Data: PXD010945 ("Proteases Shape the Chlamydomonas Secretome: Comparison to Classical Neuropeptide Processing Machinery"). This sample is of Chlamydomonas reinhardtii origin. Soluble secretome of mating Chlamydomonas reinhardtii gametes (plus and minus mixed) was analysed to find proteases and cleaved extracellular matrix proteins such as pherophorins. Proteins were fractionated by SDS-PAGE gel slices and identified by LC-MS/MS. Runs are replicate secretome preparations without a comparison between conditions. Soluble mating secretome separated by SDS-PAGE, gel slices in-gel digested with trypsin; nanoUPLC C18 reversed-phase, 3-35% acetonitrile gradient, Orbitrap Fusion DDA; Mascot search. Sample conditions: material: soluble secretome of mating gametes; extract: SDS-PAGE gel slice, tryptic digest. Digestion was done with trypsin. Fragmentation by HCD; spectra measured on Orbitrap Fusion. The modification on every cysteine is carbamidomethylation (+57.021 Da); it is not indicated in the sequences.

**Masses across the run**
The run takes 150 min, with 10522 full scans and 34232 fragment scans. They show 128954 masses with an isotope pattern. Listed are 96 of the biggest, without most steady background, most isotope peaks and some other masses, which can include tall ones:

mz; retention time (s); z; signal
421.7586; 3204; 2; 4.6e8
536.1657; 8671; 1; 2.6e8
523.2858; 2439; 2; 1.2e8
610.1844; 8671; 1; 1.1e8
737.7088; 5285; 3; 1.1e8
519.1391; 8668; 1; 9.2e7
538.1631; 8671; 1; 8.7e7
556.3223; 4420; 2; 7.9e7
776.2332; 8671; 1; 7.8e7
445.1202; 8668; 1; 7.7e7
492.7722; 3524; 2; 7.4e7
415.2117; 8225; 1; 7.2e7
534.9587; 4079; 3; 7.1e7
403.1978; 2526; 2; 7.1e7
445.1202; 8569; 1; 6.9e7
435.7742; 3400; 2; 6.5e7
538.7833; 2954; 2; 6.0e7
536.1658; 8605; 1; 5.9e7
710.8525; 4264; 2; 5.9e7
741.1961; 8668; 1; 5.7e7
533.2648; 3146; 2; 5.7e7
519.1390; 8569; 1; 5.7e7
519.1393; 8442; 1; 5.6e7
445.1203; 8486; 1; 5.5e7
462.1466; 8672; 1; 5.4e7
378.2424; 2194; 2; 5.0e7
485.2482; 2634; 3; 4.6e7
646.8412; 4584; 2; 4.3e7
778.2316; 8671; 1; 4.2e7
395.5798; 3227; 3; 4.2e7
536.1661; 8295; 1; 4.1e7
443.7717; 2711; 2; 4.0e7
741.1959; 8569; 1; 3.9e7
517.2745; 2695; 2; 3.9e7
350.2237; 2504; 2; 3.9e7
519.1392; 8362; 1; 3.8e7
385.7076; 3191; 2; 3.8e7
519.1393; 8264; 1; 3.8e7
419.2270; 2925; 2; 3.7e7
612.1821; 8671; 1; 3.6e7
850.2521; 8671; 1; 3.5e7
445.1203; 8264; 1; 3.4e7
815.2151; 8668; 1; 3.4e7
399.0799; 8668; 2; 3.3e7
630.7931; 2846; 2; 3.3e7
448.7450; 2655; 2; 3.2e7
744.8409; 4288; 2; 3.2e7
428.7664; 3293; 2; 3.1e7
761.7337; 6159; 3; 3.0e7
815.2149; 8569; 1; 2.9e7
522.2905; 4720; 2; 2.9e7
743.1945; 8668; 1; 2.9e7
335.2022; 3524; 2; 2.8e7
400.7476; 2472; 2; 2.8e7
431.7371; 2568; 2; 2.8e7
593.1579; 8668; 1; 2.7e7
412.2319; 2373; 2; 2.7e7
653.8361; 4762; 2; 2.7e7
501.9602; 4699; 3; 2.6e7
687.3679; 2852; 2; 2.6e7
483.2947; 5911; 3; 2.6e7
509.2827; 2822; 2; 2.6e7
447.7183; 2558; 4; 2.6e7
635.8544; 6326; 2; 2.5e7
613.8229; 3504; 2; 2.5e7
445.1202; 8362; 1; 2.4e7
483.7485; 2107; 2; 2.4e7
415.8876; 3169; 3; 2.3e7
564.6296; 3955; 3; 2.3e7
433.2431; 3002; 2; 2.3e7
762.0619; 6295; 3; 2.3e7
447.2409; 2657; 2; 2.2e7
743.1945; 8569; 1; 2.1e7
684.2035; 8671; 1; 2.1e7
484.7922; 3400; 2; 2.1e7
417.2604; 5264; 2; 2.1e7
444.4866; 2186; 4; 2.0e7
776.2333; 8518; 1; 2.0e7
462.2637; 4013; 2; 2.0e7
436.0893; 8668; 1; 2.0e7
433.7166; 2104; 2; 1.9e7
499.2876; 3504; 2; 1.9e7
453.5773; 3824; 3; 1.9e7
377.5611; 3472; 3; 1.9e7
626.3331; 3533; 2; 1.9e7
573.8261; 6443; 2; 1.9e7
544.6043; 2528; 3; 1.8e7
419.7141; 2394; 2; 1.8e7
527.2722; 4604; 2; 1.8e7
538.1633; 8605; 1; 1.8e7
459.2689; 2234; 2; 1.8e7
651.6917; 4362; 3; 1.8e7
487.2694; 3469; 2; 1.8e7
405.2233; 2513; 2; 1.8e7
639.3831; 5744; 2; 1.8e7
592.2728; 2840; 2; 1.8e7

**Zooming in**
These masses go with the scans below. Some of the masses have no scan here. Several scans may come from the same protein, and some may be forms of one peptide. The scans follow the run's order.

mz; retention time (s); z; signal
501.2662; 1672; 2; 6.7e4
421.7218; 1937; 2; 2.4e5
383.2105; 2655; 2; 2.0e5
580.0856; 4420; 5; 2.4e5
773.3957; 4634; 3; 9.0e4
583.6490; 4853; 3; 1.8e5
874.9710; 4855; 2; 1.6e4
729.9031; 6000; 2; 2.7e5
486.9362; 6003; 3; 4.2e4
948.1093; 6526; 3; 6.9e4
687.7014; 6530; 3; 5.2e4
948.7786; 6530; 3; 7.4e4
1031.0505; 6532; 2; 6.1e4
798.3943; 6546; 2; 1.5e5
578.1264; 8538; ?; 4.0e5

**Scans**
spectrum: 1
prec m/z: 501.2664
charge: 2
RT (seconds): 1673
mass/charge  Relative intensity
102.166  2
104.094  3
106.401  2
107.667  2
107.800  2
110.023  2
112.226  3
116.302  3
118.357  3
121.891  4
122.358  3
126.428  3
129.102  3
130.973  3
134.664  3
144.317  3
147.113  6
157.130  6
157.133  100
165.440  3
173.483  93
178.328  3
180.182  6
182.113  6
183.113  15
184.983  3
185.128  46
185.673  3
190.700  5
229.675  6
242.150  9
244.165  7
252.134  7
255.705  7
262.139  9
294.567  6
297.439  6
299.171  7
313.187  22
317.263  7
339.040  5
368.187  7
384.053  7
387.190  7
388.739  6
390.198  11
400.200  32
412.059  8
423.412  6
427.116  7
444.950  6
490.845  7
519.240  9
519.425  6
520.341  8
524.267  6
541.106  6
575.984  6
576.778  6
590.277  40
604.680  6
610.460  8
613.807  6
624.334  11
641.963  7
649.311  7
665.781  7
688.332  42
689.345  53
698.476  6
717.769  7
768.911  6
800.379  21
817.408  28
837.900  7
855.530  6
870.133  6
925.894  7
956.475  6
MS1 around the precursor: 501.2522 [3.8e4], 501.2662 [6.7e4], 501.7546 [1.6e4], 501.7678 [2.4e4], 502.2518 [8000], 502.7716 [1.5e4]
Peak assignments: y1 +K 147.11, y2 +D 262.14, y3 +Q 390.20, y4 +E 519.24, y5 +A 590.28, y6 +V 689.35, y7 +Q 817.41, b2 +AL 185.13, b3 +Q 313.19, y1-H2O 129.10, y7-NH3 800.38, y7-H2O++ 400.20, a2 157.13, int(LQ) 242.15, int(QVA) 299.17
Best candidate: ALQVAEQDK, 99%

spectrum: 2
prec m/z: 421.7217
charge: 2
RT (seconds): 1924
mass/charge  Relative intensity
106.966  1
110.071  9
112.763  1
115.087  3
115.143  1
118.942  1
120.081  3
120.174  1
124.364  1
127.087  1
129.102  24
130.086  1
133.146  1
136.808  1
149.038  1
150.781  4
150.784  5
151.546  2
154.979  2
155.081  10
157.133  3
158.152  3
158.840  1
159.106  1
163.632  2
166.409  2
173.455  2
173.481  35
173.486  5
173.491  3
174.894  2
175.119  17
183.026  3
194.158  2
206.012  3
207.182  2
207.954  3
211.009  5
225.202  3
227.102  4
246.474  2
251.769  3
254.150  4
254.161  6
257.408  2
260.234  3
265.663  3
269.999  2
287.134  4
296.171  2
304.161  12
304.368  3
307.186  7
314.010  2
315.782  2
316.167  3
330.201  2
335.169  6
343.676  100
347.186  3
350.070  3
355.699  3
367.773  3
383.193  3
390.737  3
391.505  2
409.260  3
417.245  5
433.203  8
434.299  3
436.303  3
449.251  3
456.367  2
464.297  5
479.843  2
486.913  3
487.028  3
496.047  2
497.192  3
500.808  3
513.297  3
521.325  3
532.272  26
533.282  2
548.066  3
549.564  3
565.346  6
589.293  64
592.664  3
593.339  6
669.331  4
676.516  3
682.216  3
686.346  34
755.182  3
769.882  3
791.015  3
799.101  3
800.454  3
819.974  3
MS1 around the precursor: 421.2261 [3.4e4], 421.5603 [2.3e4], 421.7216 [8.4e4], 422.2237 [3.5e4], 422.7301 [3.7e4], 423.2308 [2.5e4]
Peak assignments: y1 +R 175.12, y2 +E 304.16, y3 +E 433.20, y4 +V 532.27, y5 +G 589.29, y6 +P 686.35, y6++ 343.68, b3 +GVP 254.15, y2-NH3 287.13, a2 129.10, int(PG-CO) 127.09, int(PG) 155.08, int(PGVE) 383.19
Best candidate: GVPGVEER, 99%

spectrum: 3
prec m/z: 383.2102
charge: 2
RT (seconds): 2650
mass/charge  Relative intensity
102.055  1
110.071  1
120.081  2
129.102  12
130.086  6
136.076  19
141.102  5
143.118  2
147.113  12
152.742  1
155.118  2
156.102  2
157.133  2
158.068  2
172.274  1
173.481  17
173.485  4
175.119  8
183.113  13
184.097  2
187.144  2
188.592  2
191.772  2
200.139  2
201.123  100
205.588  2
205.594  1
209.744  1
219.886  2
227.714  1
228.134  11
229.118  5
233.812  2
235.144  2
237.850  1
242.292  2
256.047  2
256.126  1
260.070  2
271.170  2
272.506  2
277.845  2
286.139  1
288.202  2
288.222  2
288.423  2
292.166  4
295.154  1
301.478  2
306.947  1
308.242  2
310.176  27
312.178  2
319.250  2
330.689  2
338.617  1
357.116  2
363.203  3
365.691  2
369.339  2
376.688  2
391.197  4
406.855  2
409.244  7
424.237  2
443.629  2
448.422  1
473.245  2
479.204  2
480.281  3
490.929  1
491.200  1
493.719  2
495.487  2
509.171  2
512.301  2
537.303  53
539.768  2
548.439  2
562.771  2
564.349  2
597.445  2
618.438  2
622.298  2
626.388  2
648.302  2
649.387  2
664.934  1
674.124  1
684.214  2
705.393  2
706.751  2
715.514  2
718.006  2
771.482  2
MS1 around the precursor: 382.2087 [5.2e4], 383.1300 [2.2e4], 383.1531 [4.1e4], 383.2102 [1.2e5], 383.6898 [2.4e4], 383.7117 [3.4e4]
Peak assignments: y1 +K 147.11, y2 +Y 310.18, y3 +V 409.24, y4 +A 480.28, y5 +G 537.30, b2 +DL 229.12, b3 +G 286.14, y1-H2O 129.10, y1-NH3 130.09, y2-H2O 292.17, a2 201.12, int(GAV) 228.13, int(GAVY) 391.20, imm(Y) 136.08
Best candidate: DLGAVYK, 99%

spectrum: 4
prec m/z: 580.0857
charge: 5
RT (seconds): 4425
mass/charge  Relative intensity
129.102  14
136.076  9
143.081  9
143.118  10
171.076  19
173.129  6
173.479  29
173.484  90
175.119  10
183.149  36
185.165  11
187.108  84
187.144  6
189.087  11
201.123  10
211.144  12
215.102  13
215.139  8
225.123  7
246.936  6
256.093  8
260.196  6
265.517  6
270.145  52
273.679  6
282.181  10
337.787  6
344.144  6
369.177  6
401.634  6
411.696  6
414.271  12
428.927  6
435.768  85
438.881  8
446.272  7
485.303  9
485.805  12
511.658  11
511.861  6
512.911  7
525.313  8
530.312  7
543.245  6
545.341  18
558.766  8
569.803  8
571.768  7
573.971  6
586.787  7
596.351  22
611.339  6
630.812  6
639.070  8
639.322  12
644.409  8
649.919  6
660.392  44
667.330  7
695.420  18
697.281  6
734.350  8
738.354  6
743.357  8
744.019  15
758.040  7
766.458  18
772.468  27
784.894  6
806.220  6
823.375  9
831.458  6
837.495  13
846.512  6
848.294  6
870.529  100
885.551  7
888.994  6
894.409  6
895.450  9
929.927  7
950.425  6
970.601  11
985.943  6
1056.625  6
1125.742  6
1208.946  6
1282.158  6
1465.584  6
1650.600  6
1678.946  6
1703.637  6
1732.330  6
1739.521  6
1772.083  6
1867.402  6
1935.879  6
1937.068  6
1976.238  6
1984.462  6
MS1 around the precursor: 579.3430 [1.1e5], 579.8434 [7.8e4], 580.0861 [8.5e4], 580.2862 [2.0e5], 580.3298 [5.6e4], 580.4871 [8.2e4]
Peak assignments: y2 +LK 260.20, y4 +QH 525.31, y5 +A 596.35, y6 +V 695.42, y7 +A 766.46, y8 +A 837.50, y22+++ 744.02, b2 +DV 215.10, b3 +E 344.14, y1-H2O 129.10, b14-NH3++ 734.35, b19-H2O++ 985.94, a2 187.11
Best candidate: DVEPLIAEQHSGAHDGATCAAAVAQHLK, 90%

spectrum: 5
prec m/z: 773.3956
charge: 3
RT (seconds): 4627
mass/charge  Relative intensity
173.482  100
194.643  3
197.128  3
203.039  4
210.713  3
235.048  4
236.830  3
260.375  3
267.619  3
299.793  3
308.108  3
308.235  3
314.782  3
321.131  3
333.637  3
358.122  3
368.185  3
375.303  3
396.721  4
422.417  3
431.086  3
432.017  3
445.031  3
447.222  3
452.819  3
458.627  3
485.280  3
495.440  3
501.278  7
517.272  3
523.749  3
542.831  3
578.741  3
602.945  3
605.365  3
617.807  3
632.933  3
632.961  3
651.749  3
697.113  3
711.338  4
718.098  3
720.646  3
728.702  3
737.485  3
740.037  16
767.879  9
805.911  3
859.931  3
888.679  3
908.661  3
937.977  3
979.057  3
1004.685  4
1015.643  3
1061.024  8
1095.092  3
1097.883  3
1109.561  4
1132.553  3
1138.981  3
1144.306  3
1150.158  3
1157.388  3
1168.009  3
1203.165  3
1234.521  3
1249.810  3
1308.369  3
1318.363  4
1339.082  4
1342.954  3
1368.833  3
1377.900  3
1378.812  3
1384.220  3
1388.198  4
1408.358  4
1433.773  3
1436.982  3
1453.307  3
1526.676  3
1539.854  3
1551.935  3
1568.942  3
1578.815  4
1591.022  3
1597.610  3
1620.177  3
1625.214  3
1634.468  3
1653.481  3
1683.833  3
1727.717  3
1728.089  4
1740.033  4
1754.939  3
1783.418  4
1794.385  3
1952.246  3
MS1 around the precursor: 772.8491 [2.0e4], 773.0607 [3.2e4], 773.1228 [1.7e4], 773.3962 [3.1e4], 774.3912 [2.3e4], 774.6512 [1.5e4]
Peak assignments: y4 501.28, y6++ +KY 396.72, y12++ 711.34, y13++ +I 767.88, y19++ 1061.02, y20++ +P 1109.56, y20+++ 740.04, b2 +VP 197.13
Best candidate: VPGSTELVIGNVEDDKYPTQR selected as M+1, 75%

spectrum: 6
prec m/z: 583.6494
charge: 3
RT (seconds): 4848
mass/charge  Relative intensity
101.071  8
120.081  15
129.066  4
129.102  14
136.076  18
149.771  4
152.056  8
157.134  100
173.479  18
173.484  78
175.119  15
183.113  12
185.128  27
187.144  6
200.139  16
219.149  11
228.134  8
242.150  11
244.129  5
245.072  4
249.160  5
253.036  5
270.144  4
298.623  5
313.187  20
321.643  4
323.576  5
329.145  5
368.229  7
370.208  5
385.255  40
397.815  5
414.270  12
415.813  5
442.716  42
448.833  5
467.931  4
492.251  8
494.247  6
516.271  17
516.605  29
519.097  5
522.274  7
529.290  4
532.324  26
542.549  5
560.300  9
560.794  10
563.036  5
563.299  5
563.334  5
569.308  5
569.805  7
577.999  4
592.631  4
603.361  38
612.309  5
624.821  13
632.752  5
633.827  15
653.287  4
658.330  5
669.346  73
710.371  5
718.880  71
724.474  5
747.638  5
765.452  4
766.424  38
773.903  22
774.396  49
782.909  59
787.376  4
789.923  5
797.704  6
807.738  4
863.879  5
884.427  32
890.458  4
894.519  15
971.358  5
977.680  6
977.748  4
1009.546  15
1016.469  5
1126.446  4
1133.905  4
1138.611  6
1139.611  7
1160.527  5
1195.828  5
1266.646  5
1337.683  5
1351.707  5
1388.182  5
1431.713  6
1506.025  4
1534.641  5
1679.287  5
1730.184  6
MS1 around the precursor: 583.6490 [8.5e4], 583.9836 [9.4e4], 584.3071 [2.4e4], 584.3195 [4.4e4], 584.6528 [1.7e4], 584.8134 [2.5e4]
Relative to scan 1, the neutral mass is about 747.41 Da heavier. The peaks in common include scan 1's b2 and b3. Shifted by that mass: scan 1's y1 to 894.52 (y7 here), y2 to 1009.55 (y8 here), y4 to 1266.65 (y10 here), y5 to 1337.68 (y11 here).
Peak assignments: y1 +R 175.12, y3 +PL 385.26, y4 +F 532.32, y5 +A 603.36, y6 +Y 766.42, y7 +K 894.52, y8 +D 1009.55, y9++ +Q 569.31, y10 +E 1266.65, y10++ 633.83, y11 +A 1337.68, y11++ 669.35, y12++ +V 718.88, y13++ +Q 782.91, y13+++ 522.27, b2 +AL 185.13, b3 +Q 313.19, y3-NH3 368.23, y9-H2O++ 560.30, y9-NH3++ 560.79, y10-H2O++ 624.82, y12-NH3++ 710.37, y13-H2O++ 773.90, y13-NH3++ 774.40, a2 157.13, int(QV-CO) 200.14, int(QV) 228.13, int(LQ) 242.15, int(DK) 244.13, int(AEQ) 329.15, imm(Q) 101.07, imm(F) 120.08, imm(Y) 136.08, y9++ isotope 569.81
Best candidate: ALQVAEQDKYAFPLR, 99%

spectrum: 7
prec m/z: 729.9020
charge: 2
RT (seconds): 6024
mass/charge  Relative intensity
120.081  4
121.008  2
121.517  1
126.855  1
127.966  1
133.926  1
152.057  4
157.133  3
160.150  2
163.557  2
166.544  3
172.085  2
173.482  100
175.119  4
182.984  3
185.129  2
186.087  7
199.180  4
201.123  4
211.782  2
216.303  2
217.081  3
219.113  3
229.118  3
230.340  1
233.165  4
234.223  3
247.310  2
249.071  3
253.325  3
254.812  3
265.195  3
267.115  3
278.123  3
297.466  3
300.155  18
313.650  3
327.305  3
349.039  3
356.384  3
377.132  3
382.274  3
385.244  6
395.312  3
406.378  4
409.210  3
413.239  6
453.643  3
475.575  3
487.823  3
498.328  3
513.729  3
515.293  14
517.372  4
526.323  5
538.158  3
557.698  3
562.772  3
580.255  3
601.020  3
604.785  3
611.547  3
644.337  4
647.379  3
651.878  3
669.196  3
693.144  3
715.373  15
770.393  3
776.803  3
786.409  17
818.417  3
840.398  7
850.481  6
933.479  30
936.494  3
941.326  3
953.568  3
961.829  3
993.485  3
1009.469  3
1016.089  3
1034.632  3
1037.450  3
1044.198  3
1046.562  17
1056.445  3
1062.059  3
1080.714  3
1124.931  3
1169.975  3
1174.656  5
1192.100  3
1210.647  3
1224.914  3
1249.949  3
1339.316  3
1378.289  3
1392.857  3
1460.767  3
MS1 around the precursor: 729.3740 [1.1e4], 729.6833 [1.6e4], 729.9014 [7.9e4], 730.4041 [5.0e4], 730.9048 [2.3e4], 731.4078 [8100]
Peak assignments: y1 +R 175.12, y5 515.29, y6 +E 644.34, y7 +A 715.37, y8 +A 786.41, y9 +F 933.48, y10 +L 1046.56, b2 +LA 185.13, b3 +D 300.16, b4 +I 413.24, b5 +L 526.32, a2 157.13, a4 385.24, a5 498.33, imm(F) 120.08
Best candidate: LADILFAAEPGSVR, 99%

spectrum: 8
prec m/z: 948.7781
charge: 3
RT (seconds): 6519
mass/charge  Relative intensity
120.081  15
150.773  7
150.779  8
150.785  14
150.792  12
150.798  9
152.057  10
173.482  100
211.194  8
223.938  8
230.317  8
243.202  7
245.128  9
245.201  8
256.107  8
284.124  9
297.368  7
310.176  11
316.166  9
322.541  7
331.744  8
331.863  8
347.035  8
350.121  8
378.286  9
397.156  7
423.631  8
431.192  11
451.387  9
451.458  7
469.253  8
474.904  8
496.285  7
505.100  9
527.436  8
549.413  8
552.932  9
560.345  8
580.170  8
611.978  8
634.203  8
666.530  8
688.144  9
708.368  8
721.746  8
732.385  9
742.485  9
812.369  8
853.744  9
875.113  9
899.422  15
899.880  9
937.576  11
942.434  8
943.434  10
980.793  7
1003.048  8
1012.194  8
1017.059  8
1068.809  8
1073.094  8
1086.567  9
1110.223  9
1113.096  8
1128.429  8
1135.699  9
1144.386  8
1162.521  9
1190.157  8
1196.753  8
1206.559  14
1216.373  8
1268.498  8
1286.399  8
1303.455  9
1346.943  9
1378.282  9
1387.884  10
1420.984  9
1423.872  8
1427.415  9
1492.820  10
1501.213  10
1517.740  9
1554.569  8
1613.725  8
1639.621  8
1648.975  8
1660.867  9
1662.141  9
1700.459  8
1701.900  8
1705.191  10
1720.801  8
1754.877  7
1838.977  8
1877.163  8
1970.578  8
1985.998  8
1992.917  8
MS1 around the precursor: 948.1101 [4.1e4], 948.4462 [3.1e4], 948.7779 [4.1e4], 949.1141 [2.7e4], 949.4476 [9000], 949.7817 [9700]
Peak assignments: y2 +YK 310.18, y21++ 1206.56, b2 +FP 245.13, b3 +A 316.17, b4 +D 431.19, precursor-NH3+++ 942.43, imm(F) 120.08
Best candidate: FPADPDQTVDVANHSWANYFVSAYK selected as M+2, 40%

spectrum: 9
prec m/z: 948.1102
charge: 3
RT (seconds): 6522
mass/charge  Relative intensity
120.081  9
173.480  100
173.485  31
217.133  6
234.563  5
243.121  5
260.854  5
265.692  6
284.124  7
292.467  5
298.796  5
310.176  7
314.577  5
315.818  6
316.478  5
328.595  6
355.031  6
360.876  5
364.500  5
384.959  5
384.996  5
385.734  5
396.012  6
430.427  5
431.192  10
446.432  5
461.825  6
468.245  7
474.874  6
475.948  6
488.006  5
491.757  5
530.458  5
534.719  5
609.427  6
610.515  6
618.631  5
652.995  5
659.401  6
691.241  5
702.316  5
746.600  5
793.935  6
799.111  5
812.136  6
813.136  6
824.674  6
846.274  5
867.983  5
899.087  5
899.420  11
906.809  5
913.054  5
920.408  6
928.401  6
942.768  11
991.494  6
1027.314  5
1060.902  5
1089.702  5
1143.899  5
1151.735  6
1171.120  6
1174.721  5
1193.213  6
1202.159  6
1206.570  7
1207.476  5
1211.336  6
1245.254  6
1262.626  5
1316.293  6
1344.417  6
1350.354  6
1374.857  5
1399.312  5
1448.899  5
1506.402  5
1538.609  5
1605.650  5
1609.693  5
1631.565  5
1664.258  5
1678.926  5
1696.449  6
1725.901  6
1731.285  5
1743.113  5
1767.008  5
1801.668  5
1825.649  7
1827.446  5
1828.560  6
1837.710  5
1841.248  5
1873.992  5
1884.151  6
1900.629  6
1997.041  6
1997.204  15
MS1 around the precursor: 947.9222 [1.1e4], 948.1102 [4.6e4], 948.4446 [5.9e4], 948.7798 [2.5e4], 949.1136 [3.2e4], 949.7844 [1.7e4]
Peak assignments: y2 +YK 310.18, y4 +SA 468.25, y8 991.49, y21++ 1206.57, y24+++ +PAD 899.09, b4 431.19, a2 217.13, imm(F) 120.08, y24+++ isotope 899.42
Best candidate: FPADPDQTVDVANHSWANYFVSAYK, 60%

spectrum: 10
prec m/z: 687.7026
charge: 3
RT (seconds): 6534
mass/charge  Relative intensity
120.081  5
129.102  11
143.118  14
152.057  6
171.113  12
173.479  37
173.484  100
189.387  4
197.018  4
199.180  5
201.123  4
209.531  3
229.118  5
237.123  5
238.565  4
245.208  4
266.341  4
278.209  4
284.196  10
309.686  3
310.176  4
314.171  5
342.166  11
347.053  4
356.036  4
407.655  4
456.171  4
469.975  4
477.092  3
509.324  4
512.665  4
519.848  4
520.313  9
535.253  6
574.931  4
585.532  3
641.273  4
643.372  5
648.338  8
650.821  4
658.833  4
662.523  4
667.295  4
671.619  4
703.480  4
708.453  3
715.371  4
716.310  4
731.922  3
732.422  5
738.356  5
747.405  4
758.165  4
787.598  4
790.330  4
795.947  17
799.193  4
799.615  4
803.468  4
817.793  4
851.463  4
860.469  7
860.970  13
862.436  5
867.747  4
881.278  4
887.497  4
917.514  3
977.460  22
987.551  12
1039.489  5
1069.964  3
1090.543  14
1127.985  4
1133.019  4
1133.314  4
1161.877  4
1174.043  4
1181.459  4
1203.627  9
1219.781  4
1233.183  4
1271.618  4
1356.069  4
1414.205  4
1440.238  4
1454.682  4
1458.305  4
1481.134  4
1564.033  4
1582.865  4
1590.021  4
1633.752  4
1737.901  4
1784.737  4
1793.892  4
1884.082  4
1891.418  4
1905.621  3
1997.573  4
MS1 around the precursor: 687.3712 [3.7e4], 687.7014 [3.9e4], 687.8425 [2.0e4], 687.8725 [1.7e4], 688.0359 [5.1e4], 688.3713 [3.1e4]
Peak assignments: y2 +YK 310.18, y4 +PL 520.31, y7 +PSV 803.47, y9 +PS 987.55, y13++ 731.92, y15++ +GA 795.95, y16++ +E 860.47, b3 +[Acetyl]-ADL 342.17, y1-H2O 129.10, y16-H2O++ 851.46, a3 314.17, imm(F) 120.08, y13++ isotope 732.42, y16++ isotope 860.97
Best candidate: [Acetyl]-ADLEGALSFKPSPSVPLYK, 90%

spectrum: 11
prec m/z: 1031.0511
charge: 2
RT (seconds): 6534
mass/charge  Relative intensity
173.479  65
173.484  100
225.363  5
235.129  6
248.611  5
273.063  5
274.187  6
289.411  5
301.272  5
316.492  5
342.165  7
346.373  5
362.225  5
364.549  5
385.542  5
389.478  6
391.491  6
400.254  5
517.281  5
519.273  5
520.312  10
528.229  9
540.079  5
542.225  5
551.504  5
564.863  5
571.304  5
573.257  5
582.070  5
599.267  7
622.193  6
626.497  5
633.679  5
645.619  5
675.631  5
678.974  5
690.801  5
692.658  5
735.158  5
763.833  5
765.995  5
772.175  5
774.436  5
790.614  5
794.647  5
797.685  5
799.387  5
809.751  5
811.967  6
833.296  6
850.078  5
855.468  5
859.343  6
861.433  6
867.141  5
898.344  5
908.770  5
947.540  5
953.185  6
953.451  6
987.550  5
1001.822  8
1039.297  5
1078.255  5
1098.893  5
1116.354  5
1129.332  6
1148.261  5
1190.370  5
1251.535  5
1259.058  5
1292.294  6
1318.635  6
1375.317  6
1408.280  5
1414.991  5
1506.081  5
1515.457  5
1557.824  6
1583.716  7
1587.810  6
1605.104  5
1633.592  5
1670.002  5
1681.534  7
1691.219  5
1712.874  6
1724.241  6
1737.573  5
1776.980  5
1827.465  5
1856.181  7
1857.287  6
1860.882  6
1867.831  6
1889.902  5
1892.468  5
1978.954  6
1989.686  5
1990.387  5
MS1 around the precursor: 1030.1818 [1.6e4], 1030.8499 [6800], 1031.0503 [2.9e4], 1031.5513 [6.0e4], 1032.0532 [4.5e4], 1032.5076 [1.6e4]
Same neutral mass as scan 10, in a different charge state and at about the same time. The peaks in common include that scan's b3, y4 and y9.
Peak assignments: y4 520.31, y9 987.55, b3 +[Acetyl]-ADL 342.17, b5 +EG 528.23, b6 +A 599.27, b8 +LS 799.39
Best candidate: [Acetyl]-ADLEGALSFKPSPSVPLYK, 90%

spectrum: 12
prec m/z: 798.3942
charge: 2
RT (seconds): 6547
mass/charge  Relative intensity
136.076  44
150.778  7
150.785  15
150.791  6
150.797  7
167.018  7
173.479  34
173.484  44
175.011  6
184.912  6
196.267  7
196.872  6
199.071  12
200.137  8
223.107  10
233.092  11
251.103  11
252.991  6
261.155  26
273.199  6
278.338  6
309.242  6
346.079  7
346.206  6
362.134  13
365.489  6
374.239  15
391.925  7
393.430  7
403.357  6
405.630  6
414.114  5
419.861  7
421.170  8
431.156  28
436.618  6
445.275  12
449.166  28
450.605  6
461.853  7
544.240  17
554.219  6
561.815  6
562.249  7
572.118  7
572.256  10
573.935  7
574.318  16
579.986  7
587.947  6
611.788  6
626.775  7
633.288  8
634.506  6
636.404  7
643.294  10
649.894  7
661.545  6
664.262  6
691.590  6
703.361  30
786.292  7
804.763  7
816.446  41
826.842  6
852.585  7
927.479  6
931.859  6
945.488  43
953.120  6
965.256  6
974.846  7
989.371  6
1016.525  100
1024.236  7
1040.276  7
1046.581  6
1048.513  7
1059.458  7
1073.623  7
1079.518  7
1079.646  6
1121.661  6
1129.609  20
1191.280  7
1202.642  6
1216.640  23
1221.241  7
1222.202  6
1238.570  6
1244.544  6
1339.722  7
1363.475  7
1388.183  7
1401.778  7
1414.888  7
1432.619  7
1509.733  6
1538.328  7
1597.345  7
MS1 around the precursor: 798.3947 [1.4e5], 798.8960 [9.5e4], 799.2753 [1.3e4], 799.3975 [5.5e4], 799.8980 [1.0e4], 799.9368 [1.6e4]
Peak assignments: y3 +GGK 261.16, y4 +L 374.24, y5 +A 445.28, y6 +E 574.32, y7 +E 703.36, y8 +L 816.45, y9 +E 945.49, y10 +A 1016.53, y11 +L 1129.61, y12 +S 1216.64, y9-H2O 927.48, b2-H2O 199.07, b3-H2O 362.13, b4-H2O 449.17, b5-H2O 562.25, b6-H2O 633.29, int(SY-CO) 223.11, int(SY-H2O) 233.09, int(SY) 251.10, imm(Y) 136.08
Best candidate: ESYSLAELEEALGGK, 99%

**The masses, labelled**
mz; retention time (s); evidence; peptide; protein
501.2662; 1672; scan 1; ALQVAEQDK; Galactokinase (A0A2K3CR25)
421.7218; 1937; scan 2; GVPGVEER; Galactokinase (A0A2K3CR25)
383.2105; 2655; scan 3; DLGAVYK; Galactokinase (A0A2K3CR25)
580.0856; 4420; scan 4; DVEPLIAEQHSGAHDGATCAAAVAQHLK; Galactokinase (A0A2K3CR25)
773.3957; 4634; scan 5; VPGSTELVIGNVEDDKYPTQR selected as M+1 (uncertain); Galactokinase (A0A2K3CR25), if the peptide is right
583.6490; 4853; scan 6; ALQVAEQDKYAFPLR; Galactokinase (A0A2K3CR25)
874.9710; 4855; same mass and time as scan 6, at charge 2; ALQVAEQDKYAFPLR; Galactokinase (A0A2K3CR25)
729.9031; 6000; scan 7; LADILFAAEPGSVR; Galactokinase (A0A2K3CR25)
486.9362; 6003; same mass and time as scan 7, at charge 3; LADILFAAEPGSVR; Galactokinase (A0A2K3CR25)
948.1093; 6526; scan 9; FPADPDQTVDVANHSWANYFVSAYK (uncertain); Galactokinase (A0A2K3CR25), if the peptide is right
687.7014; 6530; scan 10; [Acetyl]-ADLEGALSFKPSPSVPLYK; Galactokinase (A0A2K3CR25)
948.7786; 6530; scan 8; FPADPDQTVDVANHSWANYFVSAYK selected as M+2 (only a guess); Galactokinase (A0A2K3CR25), if the peptide is right
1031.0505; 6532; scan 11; [Acetyl]-ADLEGALSFKPSPSVPLYK; Galactokinase (A0A2K3CR25)
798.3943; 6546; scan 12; ESYSLAELEEALGGK; Galactokinase (A0A2K3CR25)
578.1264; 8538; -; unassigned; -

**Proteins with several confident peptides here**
- Scans 1, 2, 3, 4, 6, 7, 10, 11 and 12: 8 peptides of Galactokinase (CHLRE_17g732300v5, A0A2K3CR25). These scans cover residues 2-35 and 305-376 of its 518 residues. Scans 5, 8 and 9 may belong here too.